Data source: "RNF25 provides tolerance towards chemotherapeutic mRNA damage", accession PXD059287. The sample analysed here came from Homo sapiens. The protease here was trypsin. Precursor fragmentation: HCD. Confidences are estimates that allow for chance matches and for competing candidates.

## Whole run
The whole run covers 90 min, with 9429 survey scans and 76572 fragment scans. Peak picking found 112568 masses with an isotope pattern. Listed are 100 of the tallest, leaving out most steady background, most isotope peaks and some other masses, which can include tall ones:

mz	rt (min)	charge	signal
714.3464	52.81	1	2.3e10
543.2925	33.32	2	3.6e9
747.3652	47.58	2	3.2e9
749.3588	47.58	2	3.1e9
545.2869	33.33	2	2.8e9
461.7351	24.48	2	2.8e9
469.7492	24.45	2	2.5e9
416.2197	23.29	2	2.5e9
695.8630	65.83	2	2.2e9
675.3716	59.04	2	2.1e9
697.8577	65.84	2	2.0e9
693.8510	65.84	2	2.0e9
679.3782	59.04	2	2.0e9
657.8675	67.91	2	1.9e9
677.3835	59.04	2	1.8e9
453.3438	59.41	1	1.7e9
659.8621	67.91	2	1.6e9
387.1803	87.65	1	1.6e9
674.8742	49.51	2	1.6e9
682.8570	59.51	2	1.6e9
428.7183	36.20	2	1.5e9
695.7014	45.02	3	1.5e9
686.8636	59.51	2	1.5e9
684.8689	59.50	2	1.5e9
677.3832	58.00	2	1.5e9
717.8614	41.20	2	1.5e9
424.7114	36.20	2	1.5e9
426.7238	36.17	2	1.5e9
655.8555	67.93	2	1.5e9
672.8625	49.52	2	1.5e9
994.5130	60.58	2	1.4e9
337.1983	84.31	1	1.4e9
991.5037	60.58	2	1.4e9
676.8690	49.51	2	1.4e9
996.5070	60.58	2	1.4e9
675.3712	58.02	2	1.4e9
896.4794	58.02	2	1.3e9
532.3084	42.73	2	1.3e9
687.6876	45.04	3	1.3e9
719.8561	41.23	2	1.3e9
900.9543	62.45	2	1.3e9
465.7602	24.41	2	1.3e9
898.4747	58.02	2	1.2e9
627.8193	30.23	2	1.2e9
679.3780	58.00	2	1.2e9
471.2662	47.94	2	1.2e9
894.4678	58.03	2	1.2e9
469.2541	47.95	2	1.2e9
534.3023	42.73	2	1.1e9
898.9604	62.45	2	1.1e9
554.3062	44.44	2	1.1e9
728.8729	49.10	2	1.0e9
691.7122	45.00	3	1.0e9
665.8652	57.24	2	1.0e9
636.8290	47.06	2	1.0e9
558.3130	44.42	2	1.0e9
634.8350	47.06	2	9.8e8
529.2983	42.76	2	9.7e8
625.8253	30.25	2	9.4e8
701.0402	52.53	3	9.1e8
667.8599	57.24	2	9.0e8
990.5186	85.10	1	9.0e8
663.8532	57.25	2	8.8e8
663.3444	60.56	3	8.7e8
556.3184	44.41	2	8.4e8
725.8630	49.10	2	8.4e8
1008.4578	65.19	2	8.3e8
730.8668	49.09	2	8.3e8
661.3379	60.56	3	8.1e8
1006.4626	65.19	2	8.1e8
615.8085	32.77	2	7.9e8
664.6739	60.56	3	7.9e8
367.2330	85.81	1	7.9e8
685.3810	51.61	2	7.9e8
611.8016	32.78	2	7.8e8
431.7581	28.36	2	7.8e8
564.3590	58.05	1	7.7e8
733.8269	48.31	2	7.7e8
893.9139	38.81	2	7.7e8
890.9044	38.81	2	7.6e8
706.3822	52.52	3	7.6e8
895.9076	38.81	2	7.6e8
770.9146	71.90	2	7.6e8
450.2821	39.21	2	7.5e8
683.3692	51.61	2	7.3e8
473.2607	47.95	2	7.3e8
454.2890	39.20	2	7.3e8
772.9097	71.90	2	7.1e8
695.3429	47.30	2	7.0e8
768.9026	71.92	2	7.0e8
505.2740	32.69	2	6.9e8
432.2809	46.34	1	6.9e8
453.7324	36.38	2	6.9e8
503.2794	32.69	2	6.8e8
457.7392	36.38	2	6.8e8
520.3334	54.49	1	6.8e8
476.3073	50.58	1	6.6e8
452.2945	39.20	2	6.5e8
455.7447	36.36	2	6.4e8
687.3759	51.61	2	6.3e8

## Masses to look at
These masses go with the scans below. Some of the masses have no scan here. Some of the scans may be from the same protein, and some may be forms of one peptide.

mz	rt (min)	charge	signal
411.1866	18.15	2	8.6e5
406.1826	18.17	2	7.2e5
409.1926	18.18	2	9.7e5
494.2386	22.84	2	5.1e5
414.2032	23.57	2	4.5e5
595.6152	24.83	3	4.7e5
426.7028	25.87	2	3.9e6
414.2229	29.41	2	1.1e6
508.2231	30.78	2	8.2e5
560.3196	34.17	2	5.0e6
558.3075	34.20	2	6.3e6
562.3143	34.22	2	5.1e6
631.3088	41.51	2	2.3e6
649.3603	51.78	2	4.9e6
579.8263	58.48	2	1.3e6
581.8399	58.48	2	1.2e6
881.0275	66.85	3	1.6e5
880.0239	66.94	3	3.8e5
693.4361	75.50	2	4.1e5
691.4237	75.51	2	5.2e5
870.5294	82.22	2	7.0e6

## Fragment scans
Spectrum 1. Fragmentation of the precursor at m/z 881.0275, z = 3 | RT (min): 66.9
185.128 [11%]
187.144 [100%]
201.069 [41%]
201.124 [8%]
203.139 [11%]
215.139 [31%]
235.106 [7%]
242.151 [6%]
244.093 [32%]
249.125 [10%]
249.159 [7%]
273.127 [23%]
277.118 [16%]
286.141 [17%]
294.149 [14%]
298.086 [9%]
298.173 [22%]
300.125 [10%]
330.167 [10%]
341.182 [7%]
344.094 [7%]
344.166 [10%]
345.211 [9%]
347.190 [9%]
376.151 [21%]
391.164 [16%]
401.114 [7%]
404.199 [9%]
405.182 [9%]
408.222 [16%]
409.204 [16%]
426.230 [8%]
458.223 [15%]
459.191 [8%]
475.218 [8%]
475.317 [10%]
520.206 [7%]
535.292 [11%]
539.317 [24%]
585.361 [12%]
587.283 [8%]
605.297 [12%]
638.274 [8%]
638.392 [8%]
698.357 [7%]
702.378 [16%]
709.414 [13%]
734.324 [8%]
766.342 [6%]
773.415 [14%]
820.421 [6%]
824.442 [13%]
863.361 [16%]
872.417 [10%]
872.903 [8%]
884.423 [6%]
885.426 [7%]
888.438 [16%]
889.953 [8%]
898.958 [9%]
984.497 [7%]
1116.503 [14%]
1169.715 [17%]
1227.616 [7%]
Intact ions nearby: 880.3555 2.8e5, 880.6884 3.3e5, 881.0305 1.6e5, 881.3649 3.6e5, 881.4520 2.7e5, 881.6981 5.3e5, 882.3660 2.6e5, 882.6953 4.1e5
Suggested sequence: TIDQFEYDGC[+125.0477]DNC[+125.0477]DAYLQM[+15.9949]K at M+3 - fairly high
From: Transcription elongation factor SPT4 (SUPT4H1, P63272)
Identified fragments:
187.144	a2
215.139	b2
277.118	y2-NH3
391.164	int DQF
458.223	b4
294.149	y2
605.297	b5
535.292	y4
330.167	b3
404.199	y3-H2O
405.182	y3-NH3
587.283	b5-H2O
520.206	int DQFE
885.426	y7 13C
698.357	y5
401.114	int DGC[+125.0477]
884.423	y7
820.421	y7-CH4SO

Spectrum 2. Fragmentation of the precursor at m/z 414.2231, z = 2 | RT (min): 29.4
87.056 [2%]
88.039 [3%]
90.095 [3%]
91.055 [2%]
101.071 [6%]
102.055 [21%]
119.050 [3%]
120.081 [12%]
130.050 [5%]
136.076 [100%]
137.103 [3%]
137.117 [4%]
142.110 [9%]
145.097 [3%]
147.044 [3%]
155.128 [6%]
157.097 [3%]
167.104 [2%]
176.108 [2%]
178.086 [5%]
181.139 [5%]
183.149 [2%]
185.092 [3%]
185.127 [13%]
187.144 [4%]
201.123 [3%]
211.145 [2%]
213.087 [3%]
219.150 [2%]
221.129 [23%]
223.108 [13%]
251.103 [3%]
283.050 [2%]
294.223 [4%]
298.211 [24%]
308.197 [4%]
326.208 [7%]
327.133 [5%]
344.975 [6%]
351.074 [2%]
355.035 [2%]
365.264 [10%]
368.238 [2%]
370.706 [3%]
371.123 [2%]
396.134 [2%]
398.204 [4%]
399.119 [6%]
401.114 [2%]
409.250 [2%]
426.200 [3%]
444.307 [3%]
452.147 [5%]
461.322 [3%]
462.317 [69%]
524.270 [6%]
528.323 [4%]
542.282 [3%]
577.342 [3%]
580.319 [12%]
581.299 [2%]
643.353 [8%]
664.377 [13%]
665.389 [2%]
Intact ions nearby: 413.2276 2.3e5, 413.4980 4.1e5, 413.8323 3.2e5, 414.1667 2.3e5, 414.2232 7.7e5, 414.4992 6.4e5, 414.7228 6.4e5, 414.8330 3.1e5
Suggested sequence: SPDTFVR[Label:13C(6)] - low
From: Electron transfer flavoprotein subunit alpha, mitochondrial (ETFA, P13804), if the peptide is right
Identified fragments:
120.081	immonium F
643.353	y5
181.139	y1
528.323	y4
370.706	y6++
88.039	immonium D
157.097	a2
185.092	b2

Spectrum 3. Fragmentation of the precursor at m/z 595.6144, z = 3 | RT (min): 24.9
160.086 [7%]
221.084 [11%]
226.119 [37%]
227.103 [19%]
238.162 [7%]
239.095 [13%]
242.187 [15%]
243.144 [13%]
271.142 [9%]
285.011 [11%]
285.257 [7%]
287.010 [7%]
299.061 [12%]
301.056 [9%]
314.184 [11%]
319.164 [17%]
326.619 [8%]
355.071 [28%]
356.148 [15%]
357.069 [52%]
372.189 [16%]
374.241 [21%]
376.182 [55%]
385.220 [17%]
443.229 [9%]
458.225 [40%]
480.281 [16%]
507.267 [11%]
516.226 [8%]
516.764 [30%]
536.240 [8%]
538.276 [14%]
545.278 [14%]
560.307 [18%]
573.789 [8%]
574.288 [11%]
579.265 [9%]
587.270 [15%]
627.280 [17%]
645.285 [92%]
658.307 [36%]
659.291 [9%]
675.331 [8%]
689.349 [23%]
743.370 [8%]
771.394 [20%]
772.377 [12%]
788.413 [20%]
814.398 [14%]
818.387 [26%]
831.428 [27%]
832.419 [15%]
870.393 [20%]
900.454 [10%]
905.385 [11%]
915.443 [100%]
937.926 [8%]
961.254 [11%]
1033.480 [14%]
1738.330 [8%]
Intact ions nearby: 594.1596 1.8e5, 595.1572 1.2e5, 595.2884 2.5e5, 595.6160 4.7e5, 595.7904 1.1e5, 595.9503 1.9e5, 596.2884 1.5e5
Suggested sequence: K[GG]EASDPQPEEADGGLK - high
From: F-actin-capping protein subunit alpha-1 (CAPZA1, P52907)
Identified fragments:
915.443	y9
645.285	b5
458.225	y9++
818.387	y8
689.349	y7
374.241	y4
870.393	b7
560.307	y6
627.280	b5-H2O
372.189	b2
356.148	int PEE
242.187	y2-H2O
443.229	b3

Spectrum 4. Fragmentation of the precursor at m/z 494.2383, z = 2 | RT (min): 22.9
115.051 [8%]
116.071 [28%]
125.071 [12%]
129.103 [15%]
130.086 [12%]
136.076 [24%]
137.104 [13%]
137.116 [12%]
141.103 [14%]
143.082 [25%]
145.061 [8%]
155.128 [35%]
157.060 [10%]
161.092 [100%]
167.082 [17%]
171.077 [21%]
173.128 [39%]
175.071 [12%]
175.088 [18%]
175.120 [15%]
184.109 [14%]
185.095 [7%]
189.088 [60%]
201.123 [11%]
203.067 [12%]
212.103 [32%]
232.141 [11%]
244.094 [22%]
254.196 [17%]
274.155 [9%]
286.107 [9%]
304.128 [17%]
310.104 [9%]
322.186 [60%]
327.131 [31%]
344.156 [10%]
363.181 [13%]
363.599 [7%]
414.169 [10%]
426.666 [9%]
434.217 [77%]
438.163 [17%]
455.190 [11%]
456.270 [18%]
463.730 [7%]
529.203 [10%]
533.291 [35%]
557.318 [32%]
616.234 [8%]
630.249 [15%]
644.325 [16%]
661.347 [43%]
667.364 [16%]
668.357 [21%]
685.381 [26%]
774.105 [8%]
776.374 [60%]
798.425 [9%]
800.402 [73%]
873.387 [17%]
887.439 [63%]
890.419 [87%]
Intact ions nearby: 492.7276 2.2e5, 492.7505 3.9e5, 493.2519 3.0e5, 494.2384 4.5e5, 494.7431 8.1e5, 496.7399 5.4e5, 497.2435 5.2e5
Suggested sequence: unknown

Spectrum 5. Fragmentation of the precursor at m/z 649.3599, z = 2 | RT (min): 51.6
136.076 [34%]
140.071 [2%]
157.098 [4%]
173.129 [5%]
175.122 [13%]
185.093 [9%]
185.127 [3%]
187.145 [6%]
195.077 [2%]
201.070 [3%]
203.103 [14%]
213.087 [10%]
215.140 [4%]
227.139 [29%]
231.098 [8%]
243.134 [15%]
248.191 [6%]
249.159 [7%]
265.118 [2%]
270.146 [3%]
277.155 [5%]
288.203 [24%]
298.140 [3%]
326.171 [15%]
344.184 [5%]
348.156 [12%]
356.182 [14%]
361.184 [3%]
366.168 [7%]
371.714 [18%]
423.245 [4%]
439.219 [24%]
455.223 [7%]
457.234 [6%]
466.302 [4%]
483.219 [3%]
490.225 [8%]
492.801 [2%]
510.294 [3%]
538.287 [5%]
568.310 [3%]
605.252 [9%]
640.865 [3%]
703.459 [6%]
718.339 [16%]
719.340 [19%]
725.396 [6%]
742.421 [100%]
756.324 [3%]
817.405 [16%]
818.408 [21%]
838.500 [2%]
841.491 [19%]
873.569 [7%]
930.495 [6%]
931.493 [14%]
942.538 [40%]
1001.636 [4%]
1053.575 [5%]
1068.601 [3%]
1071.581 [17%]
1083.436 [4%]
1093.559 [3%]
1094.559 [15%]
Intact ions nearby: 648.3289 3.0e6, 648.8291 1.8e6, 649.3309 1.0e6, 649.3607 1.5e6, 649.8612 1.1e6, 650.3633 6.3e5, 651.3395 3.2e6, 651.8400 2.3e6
Suggested sequence: [Acetyl]-ALETVPK[GG]DLR - high
From: Transcription elongation factor SPT4 (SUPT4H1, P63272)
Identified fragments:
742.421	y5
942.538	y7
227.139	b2
288.203	y2
439.219	b4-H2O
841.491	y6
371.714	y5++
1071.581	y8
326.171	int LET-H2O
243.134	int LE
356.182	b3
175.122	y1
213.087	int ET-H2O
231.098	int ET
455.223	int PK[GG]D
457.234	b4
725.396	y5-NH3
1053.575	y8-H2O
344.184	int LET
538.287	b5-H2O
215.140	int LE-CO
568.310	int PK[GG]DL
Probably co-isolated: TTYLVLDEADR (2+), giving b2 203.103, y3 361.184, b3 366.168, y4 490.225, y5 605.252, y6 718.339, y7 817.405, y8 930.495, y9 1093.559

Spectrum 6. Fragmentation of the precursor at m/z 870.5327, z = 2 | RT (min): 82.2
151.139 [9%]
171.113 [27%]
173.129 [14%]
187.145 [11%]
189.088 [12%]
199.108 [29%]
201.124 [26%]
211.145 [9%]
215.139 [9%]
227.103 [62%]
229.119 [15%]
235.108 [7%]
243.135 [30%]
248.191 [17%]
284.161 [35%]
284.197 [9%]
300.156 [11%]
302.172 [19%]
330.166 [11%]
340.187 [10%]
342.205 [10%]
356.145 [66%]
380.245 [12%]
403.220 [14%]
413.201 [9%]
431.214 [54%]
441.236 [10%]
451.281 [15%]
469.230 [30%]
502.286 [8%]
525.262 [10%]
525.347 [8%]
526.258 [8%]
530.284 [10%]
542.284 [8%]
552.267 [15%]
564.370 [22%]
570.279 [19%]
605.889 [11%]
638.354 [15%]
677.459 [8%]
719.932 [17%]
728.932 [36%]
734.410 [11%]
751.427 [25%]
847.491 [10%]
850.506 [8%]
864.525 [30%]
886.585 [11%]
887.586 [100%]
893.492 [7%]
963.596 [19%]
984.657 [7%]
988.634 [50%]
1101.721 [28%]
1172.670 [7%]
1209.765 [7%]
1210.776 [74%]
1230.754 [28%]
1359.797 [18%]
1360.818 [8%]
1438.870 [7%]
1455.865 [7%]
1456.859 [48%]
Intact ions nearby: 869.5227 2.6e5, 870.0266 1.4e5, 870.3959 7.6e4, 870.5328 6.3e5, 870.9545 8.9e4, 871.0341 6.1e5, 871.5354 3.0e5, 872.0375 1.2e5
Suggested sequence: GLLPEELTPLILATQK[Label:2H(4)] - high
From: Electron transfer flavoprotein subunit alpha, mitochondrial (ETFA, P13804)
Identified fragments:
887.586	y8
356.145	int PEE
988.634	y9
1456.859	y13
728.932	y13++
469.230	int LPEE
1101.721	y10
1230.754	y11
171.113	b2
564.370	y5
570.279	int PEELT
1359.797	y12
719.932	y13-H2O++
451.281	y4
380.245	y3
734.410	b7-H2O
340.187	int LPE
441.236	int ELTP
284.197	b3
151.139	y1
677.459	y6
1360.818	b13

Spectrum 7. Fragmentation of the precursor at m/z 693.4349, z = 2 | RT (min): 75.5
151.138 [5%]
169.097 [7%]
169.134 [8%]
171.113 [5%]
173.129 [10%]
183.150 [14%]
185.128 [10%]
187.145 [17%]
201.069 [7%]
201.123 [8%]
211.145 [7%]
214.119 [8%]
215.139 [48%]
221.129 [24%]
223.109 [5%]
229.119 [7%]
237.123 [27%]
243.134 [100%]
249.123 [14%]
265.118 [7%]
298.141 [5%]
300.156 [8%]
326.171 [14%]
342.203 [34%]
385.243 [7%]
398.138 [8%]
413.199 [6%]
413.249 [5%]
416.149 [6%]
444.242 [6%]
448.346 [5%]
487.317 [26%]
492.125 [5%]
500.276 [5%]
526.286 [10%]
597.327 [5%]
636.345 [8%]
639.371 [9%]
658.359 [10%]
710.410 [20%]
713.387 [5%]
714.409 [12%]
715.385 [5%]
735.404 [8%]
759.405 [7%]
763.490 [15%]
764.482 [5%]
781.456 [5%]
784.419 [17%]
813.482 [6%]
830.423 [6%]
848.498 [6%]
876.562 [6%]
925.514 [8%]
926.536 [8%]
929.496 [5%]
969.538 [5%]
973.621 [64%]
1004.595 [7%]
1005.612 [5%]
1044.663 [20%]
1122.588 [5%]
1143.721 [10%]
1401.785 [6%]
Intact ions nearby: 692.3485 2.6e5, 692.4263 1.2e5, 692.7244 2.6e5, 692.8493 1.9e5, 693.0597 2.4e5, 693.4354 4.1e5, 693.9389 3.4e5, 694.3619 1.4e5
Suggested sequence: LEVAPISDIIAIK[Label:2H(4)] - high
From: Electron transfer flavoprotein subunit alpha, mitochondrial (ETFA, P13804)
Identified fragments:
243.134	b2
973.621	y9
215.139	a2
342.203	b3
487.317	y9++
710.410	b7
1044.663	y10
763.490	y7
183.150	int PI-CO
526.286	int PISDI
185.128	int IA
1143.721	y11
173.129	int IS-CO
639.371	int PISDII
300.156	int EVA
201.123	int IS
169.097	int AP
211.145	int PI
229.119	int EV
876.562	y8
151.138	y1
448.346	y4
171.113	int VA

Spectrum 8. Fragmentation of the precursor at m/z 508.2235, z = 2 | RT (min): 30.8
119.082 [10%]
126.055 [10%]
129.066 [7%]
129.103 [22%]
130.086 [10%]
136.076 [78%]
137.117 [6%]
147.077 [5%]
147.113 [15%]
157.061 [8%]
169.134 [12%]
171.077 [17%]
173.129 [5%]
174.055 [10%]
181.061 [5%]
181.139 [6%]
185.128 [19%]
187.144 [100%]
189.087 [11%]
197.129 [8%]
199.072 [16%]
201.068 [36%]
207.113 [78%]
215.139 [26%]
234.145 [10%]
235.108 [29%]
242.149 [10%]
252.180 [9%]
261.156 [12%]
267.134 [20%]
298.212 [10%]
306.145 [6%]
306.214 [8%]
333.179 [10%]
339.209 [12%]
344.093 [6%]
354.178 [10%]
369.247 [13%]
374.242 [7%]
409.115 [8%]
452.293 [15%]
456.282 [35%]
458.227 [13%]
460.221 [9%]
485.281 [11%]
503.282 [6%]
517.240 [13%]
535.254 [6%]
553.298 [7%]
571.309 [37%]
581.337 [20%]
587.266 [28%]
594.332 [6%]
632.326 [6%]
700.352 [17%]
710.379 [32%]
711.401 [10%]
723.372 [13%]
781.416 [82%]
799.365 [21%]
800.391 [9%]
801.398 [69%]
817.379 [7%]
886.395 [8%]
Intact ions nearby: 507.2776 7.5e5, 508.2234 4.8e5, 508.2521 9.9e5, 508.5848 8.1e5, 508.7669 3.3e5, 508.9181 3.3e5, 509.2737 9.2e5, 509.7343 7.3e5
Suggested sequence: ESC[+125.0477]DSALR[+10.0083] - fairly high
From: F-actin-capping protein subunit alpha-1 (CAPZA1, P52907)
Identified fragments:
571.309	y5
456.282	y4
799.365	y6
185.128	y1
199.072	b2-H2O
369.247	y3
189.087	a2
298.212	y2
886.395	y7
553.298	y5-H2O

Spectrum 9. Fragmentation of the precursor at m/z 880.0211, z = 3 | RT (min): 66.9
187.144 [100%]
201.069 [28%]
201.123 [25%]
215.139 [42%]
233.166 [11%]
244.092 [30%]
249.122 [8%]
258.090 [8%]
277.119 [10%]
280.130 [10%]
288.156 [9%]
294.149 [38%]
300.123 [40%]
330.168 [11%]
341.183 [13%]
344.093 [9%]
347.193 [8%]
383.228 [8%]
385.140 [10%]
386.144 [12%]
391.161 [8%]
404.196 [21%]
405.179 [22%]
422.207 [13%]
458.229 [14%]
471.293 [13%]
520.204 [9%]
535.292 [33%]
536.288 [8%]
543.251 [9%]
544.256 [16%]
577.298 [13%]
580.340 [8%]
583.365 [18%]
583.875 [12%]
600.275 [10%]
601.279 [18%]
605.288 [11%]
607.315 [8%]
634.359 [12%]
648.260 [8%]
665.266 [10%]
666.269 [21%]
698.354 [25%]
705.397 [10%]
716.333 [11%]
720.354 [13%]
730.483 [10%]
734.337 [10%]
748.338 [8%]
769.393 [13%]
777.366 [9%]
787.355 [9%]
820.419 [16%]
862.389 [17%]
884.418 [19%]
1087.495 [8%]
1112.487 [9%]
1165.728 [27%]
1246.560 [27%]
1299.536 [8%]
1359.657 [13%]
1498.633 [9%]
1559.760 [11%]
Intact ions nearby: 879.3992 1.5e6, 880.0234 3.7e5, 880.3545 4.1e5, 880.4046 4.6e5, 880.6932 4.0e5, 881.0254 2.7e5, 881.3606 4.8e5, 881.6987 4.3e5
Suggested sequence: TIDQFEYDGC[+125.0477]DNC[+125.0477]DAYLQM[+15.9949]K - fairly high
From: Transcription elongation factor SPT4 (SUPT4H1, P63272)
Identified fragments:
187.144	a2
215.139	b2
294.149	y2
535.292	y4
698.354	y5
405.179	y3-NH3
404.196	y3-H2O
884.418	y7
820.419	y7-CH4SO
458.229	b4
422.207	y3
769.393	y6
471.293	y4-CH4SO
577.298	a5
634.359	y5-CH4SO
330.168	b3
716.333	b6-H2O
605.288	b5
277.119	y2-NH3
734.337	b6
705.397	y6-CH4SO
520.204	int DQFE
1112.487	y8
391.161	int DQF

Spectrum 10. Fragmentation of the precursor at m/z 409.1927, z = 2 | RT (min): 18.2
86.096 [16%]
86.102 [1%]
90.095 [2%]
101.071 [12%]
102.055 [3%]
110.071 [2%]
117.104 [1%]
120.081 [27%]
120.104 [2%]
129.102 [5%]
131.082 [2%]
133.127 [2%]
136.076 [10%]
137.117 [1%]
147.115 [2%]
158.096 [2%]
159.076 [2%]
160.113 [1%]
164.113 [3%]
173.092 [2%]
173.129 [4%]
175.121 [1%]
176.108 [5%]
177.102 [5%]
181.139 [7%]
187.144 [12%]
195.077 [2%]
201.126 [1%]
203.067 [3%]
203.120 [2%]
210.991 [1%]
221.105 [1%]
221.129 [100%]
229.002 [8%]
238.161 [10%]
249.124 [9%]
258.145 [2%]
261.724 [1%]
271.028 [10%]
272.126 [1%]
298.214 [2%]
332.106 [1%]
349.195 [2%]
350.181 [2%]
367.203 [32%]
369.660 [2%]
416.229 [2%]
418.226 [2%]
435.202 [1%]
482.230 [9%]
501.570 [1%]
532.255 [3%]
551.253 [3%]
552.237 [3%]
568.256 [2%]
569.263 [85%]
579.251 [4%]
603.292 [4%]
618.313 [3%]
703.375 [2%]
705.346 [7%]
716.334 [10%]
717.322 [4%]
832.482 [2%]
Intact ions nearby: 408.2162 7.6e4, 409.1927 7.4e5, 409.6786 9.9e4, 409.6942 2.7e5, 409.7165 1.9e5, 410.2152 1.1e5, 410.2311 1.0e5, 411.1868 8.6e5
Suggested sequence: TFSDEGR[Label:13C(6)] - high
From: Zinc finger and BTB domain-containing protein 14 (ZBTB14, O43829)
Identified fragments:
221.129	a2
569.263	y5
367.203	y3
120.081	immonium F
238.161	y2
716.334	y6
482.230	y4
249.124	b2
181.139	y1
551.253	y5-H2O
164.113	y1-NH3
552.237	y5-NH3
102.055	immonium E
203.067	int SD
349.195	y3-H2O
350.181	y3-NH3

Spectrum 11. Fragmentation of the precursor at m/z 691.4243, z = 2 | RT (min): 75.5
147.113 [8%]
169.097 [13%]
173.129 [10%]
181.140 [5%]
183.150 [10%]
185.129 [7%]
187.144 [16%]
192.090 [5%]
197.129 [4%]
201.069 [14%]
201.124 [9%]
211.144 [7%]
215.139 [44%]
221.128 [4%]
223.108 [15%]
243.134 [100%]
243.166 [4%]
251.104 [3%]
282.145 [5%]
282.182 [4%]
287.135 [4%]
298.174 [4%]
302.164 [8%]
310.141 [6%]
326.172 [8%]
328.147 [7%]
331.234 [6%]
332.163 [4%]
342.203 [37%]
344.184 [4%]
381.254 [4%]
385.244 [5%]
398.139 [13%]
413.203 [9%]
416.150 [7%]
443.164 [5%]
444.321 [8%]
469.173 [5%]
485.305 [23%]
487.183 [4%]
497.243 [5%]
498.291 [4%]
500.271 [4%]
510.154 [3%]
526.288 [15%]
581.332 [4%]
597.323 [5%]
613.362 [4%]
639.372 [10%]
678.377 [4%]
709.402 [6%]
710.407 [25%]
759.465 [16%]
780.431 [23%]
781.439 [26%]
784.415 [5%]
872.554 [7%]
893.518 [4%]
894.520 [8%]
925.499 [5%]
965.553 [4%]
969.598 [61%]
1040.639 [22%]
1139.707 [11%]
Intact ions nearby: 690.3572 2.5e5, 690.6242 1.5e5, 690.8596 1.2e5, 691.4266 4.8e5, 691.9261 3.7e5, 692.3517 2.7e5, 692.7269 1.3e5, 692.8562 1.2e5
Against scan 7, this peptide measures about 4.02 Da lighter. Recurring here: scan 7's b2, b3 and b7. Moved by the same mass: scan 7's y1 to 147.113, y4 to 444.321, y7 to 759.465, y8 to 872.554, y9 to 969.598.
Suggested sequence: LEVAPISDIIAIK - fairly high
From: Electron transfer flavoprotein subunit alpha, mitochondrial (ETFA, P13804)
Identified fragments:
243.134	b2
969.598	y9
215.139	a2
342.203	b3
710.407	b7
485.305	y9++
1040.639	y10
759.465	y7
526.288	int PISDI
169.097	int AP
1139.707	y11
173.129	int IS-CO
183.150	int PI-CO
639.372	int PISDII
201.124	int IS
413.203	int PISD
147.113	y1
444.321	y4
872.554	y8
211.144	int PI
185.129	int IA
331.234	y3
298.174	int PIS
282.182	int API

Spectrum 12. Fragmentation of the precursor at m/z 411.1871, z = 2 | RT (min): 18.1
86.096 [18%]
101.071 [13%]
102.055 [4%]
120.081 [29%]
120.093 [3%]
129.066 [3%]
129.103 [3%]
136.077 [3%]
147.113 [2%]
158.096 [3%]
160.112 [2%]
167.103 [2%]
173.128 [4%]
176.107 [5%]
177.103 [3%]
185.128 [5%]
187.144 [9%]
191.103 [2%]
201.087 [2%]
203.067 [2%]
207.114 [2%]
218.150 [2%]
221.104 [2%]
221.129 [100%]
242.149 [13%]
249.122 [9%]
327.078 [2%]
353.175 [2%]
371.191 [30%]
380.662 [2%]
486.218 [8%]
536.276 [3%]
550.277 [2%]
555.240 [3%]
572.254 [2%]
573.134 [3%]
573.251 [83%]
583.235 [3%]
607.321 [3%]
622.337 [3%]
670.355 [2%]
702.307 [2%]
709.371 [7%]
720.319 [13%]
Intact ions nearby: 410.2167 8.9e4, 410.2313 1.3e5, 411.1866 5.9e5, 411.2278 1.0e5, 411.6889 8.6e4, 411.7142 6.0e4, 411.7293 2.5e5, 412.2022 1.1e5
Compared with scan 10, this peptide measures about 3.99 Da heavier. The peaks in common include scan 10's b2. Shifted by that mass: that scan's y1 to 185.128, y2 to 242.149, y3 to 371.191, y4 to 486.218, y5 to 573.251.
Suggested sequence: TFSDEGR[Label:13C(6)15N(4)] - high
From: Zinc finger and BTB domain-containing protein 14 (ZBTB14, O43829)
Identified fragments:
221.129	a2
573.251	y5
371.191	y3
120.081	immonium F
242.149	y2
720.319	y6
249.122	b2
486.218	y4
185.128	y1
102.055	immonium E
555.240	y5-H2O
702.307	y6-H2O
203.067	int SD

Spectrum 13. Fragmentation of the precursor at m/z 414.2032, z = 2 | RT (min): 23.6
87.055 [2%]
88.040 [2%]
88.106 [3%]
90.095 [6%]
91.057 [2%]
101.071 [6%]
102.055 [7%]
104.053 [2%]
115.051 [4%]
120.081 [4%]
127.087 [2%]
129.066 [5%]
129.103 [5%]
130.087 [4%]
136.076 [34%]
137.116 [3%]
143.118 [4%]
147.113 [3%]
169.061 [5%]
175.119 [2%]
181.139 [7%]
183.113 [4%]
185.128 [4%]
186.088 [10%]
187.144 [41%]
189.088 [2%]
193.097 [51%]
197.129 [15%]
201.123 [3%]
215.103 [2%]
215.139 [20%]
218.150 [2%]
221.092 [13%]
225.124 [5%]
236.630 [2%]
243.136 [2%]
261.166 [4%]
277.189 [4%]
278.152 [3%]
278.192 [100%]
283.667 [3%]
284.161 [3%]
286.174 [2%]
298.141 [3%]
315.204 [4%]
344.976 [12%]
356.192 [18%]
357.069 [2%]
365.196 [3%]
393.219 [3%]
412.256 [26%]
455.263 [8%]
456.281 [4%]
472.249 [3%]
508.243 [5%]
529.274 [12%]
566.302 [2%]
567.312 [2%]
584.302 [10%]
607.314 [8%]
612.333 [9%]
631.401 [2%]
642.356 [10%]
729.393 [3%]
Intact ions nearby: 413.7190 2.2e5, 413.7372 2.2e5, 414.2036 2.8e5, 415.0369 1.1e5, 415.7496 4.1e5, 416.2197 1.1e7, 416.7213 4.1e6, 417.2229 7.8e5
Suggested sequence: GYVDDPR[Label:13C(6)] - high
From: ADP-ribose pyrophosphatase, mitochondrial (NUDT9, Q9BW91)
Identified fragments:
278.192	y2
193.097	a2
136.076	immonium Y
221.092	b2
607.314	y5
181.139	y1
508.243	y4
261.166	y2-NH3
393.219	y3
215.103	int VD
88.040	immonium D

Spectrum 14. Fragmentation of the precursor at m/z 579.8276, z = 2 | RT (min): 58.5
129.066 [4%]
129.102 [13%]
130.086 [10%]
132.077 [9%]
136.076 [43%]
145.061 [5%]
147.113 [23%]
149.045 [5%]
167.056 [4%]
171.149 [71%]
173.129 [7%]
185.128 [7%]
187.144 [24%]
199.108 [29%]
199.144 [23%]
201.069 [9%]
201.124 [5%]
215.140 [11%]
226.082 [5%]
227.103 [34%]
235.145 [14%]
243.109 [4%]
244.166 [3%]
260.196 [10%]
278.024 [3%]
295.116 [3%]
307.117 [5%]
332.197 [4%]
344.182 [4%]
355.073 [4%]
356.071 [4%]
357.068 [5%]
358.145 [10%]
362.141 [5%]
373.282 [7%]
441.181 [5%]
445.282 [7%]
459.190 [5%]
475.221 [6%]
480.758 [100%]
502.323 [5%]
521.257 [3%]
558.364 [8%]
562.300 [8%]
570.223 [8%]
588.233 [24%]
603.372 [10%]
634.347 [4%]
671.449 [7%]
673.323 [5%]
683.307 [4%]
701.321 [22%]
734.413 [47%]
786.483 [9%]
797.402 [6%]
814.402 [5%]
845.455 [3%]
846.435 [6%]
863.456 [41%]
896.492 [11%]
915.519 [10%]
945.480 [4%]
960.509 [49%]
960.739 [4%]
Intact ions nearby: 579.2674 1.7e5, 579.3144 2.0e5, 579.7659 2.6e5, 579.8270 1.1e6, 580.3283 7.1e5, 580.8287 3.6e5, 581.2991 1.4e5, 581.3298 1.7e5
Suggested sequence: VVPEMTEILK - high
From: Electron transfer flavoprotein subunit alpha, mitochondrial (ETFA, P13804)
Identified fragments:
480.758	y8++
171.149	a2
960.509	y8
734.413	y6
863.456	y7
227.103	int PE
199.108	int PE-CO
588.233	int PEMTE
199.144	b2
147.113	y1
701.321	int PEMTEI
129.102	y1-H2O
130.086	y1-NH3
260.196	y2
603.372	y5
358.145	int PEM
373.282	y3
475.221	int MTEI
846.435	y7-NH3
459.190	int PEMT
502.323	y4
362.141	int EMT
344.182	int TEI

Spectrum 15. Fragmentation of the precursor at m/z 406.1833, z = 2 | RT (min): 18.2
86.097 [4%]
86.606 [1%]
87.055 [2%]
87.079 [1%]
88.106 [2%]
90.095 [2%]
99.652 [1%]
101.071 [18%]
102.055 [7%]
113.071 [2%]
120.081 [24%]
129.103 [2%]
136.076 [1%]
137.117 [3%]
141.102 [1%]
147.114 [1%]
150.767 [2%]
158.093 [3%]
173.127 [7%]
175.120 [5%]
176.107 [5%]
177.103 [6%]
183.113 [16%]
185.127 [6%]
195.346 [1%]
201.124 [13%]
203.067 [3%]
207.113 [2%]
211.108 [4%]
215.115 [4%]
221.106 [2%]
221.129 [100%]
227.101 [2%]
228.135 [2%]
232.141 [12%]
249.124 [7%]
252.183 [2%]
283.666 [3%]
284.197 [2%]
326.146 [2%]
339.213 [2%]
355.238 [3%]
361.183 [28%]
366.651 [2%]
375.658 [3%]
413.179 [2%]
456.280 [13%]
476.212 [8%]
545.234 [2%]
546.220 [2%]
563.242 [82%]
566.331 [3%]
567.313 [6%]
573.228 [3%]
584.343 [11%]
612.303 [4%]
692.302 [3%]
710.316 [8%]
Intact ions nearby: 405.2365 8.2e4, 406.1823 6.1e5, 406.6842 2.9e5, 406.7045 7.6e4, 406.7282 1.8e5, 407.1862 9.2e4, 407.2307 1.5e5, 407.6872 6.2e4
Relative to scan 10, the neutral mass is about 6.02 Da lighter. The peaks in common include scan 10's b2. Shifted by that mass: scan 10's y1 to 175.120, y2 to 232.141, y3 to 361.183, y4 to 476.212, y5 to 563.242.
Suggested sequence: TFSDEGR - high
From: Zinc finger and BTB domain-containing protein 14 (ZBTB14, O43829)
Identified fragments:
221.129	a2
563.242	y5
361.183	y3
120.081	immonium F
232.141	y2
710.316	y6
476.212	y4
249.124	b2
102.055	immonium E
175.120	y1
215.115	y2-NH3
158.093	y1-NH3
203.067	int SD
692.302	y6-H2O
546.220	y5-NH3
545.234	y5-H2O

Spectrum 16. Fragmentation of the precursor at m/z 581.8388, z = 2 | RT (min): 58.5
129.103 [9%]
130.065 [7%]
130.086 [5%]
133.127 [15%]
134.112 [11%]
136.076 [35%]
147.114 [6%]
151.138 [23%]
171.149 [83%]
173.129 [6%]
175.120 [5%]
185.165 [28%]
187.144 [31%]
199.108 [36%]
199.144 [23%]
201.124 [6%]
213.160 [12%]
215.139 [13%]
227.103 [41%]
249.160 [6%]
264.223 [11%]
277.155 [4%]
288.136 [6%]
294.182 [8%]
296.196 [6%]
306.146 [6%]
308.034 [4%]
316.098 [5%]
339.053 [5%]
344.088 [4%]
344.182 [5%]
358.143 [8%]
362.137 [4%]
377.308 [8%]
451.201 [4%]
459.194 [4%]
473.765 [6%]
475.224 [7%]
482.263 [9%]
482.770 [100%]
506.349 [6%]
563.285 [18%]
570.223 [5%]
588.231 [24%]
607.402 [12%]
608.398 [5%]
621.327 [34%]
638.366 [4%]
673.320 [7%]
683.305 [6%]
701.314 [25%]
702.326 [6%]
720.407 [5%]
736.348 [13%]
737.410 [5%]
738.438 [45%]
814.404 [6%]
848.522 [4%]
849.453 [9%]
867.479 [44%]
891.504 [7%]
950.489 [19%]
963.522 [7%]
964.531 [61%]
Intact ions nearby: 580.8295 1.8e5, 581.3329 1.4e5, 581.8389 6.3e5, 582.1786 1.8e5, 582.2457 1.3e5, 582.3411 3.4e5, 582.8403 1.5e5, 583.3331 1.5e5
Against scan 14, this peptide measures about 4.02 Da heavier. Recurring here: that scan's b2. Shifted by that mass: that scan's y1 to 151.138, y2 to 264.223, y3 to 377.308, y4 to 506.349, y5 to 607.402.
Suggested sequence: VVPEMTEILK[Label:2H(4)] - high
From: Electron transfer flavoprotein subunit alpha, mitochondrial (ETFA, P13804)
Identified fragments:
482.770	y8++
171.149	a2
964.531	y8
738.438	y6
867.479	y7
227.103	int PE
199.108	int PE-CO
701.314	int PEMTEI
588.231	int PEMTE
151.138	y1
199.144	b2
133.127	y1-H2O
607.402	y5
264.223	y2
134.112	y1-NH3
358.143	int PEM
377.308	y3
475.224	int MTEI
296.196	b3
506.349	y4
473.765	y8-H2O++
344.182	int TEI
362.137	int EMT
459.194	int PEMT

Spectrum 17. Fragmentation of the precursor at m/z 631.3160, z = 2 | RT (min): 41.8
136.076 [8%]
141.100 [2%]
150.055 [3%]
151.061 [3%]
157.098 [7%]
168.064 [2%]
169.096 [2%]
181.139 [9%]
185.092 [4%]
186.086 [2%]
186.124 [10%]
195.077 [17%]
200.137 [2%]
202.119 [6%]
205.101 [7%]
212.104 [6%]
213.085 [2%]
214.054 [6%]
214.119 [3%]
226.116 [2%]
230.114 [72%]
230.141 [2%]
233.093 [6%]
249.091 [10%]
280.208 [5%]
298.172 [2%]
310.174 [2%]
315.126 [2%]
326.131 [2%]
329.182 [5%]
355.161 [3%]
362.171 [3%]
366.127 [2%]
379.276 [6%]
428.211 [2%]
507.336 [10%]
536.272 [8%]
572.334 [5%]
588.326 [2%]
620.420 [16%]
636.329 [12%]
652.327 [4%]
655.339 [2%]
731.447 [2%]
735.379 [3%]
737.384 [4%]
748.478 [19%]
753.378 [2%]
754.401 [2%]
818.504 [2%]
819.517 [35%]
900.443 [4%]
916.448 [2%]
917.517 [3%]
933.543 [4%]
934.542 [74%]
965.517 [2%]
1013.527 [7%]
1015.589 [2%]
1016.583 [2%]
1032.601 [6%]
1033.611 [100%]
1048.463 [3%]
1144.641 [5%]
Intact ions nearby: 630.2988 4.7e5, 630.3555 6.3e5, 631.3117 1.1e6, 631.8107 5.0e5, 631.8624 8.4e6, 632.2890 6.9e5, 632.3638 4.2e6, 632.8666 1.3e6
Suggested sequence: no confident match

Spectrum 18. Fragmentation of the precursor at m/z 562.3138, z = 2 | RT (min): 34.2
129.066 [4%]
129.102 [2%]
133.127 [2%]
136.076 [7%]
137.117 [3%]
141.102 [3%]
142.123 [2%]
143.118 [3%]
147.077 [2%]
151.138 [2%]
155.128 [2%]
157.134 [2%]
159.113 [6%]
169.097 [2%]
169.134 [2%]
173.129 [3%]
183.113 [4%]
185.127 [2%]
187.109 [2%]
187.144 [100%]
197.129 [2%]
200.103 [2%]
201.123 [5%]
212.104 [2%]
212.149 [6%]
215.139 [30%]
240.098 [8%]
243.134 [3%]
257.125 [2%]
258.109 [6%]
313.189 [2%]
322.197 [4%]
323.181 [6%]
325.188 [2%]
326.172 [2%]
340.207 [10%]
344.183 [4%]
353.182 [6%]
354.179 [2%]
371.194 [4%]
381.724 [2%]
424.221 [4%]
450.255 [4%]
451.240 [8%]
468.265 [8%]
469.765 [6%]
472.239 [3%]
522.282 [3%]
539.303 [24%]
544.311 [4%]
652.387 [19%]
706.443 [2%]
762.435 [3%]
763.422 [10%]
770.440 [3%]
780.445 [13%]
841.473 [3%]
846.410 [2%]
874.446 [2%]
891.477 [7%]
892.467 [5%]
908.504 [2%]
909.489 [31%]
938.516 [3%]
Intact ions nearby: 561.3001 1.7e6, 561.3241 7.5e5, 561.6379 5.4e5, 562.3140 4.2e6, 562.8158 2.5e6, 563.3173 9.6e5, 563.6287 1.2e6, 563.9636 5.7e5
Suggested sequence: TLEQLAQQGK[Label:13C(6)15N(2)] - high
From: Homologous-pairing protein 2 homolog (PSMC3IP, Q9P2W1)
Identified fragments:
187.144	a2
909.489	y8
215.139	b2
539.303	y5
652.387	y6
780.445	y7
340.207	y3
763.422	y7-NH3
240.098	int EQ-H2O
468.265	y4
451.240	y4-NH3
891.477	y8-H2O
323.181	y3-NH3
258.109	int EQ
212.149	y2
353.182	int LEQ-H2O
892.467	y8-NH3
344.183	b3
450.255	y4-H2O
322.197	y3-H2O
371.194	int LEQ
522.282	y5-NH3
137.117	y1-H2O
472.239	b4
243.134	int LE
257.125	int QQ
313.189	int QLA
155.128	y1
185.127	int LA
200.103	int AQ
197.129	b2-H2O
326.172	b3-H2O
157.134	int LA-CO

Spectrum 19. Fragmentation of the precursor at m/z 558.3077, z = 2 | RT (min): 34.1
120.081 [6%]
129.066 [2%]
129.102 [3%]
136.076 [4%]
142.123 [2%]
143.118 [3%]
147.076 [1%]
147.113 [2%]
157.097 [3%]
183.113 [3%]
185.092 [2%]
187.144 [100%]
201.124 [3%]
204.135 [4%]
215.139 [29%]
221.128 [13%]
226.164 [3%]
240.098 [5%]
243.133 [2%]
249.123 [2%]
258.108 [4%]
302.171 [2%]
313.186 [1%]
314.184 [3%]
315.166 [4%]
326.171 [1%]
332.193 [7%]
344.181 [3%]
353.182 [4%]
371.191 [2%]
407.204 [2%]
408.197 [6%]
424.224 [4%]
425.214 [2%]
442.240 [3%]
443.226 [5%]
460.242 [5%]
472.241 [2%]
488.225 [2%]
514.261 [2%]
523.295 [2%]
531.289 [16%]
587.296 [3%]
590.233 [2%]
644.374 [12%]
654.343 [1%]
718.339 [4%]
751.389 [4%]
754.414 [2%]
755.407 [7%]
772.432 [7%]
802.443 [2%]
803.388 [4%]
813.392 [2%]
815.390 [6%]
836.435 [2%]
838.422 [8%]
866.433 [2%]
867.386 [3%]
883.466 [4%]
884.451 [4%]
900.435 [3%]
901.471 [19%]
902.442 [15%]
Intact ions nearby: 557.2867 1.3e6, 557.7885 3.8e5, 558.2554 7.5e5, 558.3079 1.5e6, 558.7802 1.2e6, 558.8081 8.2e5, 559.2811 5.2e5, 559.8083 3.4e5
Against scan 18, this peptide measures about 8.01 Da lighter. The peaks in common include scan 18's b2, b3 and b4. Moved by the same mass: that scan's y1 to 147.113, y2 to 204.135, y3 to 332.193, y5 to 531.289, y6 to 644.374.
Suggested sequence: TLEQLAQQGK - high
From: Homologous-pairing protein 2 homolog (PSMC3IP, Q9P2W1)
Identified fragments:
187.144	a2
215.139	b2
901.471	y8
531.289	y5
644.374	y6
772.432	y7
755.407	y7-NH3
332.193	y3
240.098	int EQ-H2O
443.226	y4-NH3
258.108	int EQ
204.135	y2
883.466	y8-H2O
353.182	int LEQ-H2O
315.166	y3-NH3
884.451	y8-NH3
344.181	b3
314.184	y3-H2O
442.240	y8-H2O++
129.102	y1-H2O
147.113	y1
371.191	int LEQ
514.261	y5-NH3
243.133	int LE
472.241	b4
313.186	int QLA
326.171	b3-H2O

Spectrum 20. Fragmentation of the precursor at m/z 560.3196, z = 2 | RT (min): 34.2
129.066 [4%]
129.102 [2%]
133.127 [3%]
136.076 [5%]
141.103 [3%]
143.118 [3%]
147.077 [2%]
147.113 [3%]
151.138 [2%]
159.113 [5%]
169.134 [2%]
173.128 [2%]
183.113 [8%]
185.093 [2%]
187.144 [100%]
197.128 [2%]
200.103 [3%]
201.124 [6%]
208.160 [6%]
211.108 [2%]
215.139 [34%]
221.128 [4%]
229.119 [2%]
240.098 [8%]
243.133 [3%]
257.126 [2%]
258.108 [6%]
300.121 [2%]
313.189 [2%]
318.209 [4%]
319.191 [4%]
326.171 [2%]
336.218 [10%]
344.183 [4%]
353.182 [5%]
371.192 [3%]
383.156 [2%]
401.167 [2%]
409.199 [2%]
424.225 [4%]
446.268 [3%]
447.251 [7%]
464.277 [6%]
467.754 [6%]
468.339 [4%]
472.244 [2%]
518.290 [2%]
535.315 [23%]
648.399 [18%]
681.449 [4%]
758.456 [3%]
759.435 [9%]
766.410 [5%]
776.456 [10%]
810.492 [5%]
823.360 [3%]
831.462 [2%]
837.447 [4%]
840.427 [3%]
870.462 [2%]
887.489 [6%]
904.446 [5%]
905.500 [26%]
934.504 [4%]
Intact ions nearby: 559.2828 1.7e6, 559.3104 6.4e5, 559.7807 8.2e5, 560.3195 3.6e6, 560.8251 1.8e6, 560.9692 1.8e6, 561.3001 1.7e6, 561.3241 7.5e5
Relative to scan 19, this peptide measures about 4.02 Da heavier. Recurring here: scan 19's b2, b3 and b4. Shifted by that mass: scan 19's y1 to 151.138, y2 to 208.160, y3 to 336.218, y5 to 535.315, y6 to 648.399.
Suggested sequence: TLEQLAQQGK[Label:2H(4)] - high
From: Homologous-pairing protein 2 homolog (PSMC3IP, Q9P2W1)
Identified fragments:
187.144	a2
215.139	b2
905.500	y8
535.315	y5
648.399	y6
776.456	y7
336.218	y3
759.435	y7-NH3
240.098	int EQ-H2O
447.251	y4-NH3
464.277	y4
258.108	int EQ
208.160	y2
887.489	y8-H2O
353.182	int LEQ-H2O
766.410	b7-H2O
344.183	b3
318.209	y3-H2O
319.191	y3-NH3
371.192	int LEQ
133.127	y1-H2O
446.268	y4-H2O
243.133	int LE
200.103	int AQ
197.128	b2-H2O
151.138	y1
313.189	int QLA
518.290	y5-NH3
472.244	b4
257.126	int QQ
326.171	b3-H2O

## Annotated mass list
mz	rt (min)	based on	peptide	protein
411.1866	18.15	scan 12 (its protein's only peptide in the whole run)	TFSDEGR[Label:13C(6)15N(4)]	ZBTB14 (rests on one peptide)
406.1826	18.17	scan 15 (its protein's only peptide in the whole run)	TFSDEGR	ZBTB14 (rests on one peptide)
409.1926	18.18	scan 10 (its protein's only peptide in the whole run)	TFSDEGR[Label:13C(6)]	ZBTB14 (rests on one peptide)
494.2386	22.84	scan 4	unknown	-
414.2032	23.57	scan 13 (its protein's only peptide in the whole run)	GYVDDPR[Label:13C(6)]	NUDT9 (rests on one peptide)
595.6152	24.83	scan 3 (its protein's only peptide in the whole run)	K[GG]EASDPQPEEADGGLK	CAPZA1 (rests on one peptide)
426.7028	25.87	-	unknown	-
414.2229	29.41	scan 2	SPDTFVR[Label:13C(6)] (uncertain)	ETFA, if the peptide is right
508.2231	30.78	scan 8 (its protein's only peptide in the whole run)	ESC[+125.0477]DSALR[+10.0083]	CAPZA1 (rests on one peptide)
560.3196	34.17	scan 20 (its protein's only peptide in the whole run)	TLEQLAQQGK[Label:2H(4)]	PSMC3IP (rests on one peptide)
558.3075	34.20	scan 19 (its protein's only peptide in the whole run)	TLEQLAQQGK	PSMC3IP (rests on one peptide)
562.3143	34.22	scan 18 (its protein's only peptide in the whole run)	TLEQLAQQGK[Label:13C(6)15N(2)]	PSMC3IP (rests on one peptide)
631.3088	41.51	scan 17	unknown	-
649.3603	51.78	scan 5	[Acetyl]-ALETVPK[GG]DLR	SUPT4H1
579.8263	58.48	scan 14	VVPEMTEILK	ETFA
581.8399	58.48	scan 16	VVPEMTEILK[Label:2H(4)]	ETFA
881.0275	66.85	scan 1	TIDQFEYDGC[+125.0477]DNC[+125.0477]DAYLQM[+15.9949]K at M+3	SUPT4H1
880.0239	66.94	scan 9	TIDQFEYDGC[+125.0477]DNC[+125.0477]DAYLQM[+15.9949]K	SUPT4H1
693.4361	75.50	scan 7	LEVAPISDIIAIK[Label:2H(4)]	ETFA
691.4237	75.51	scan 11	LEVAPISDIIAIK	ETFA
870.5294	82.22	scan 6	GLLPEELTPLILATQK[Label:2H(4)]	ETFA

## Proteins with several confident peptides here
- Scans 1, 5 and 9: 2 peptides of Transcription elongation factor SPT4 (SUPT4H1, P63272). These scans cover residues 2-11 and 24-43 of its 117 residues.
- Scans 3 and 8: 2 peptides of F-actin-capping protein subunit alpha-1 (CAPZA1, P52907). These scans cover residues 103-118 and 122-129 of its 286 residues.
- Scans 6, 7, 11, 14 and 16: 3 peptides of Electron transfer flavoprotein subunit alpha, mitochondrial (ETFA, P13804). These scans cover residues 86-101, 127-139 and 322-331 of its 333 residues. Scan 2 may belong here too.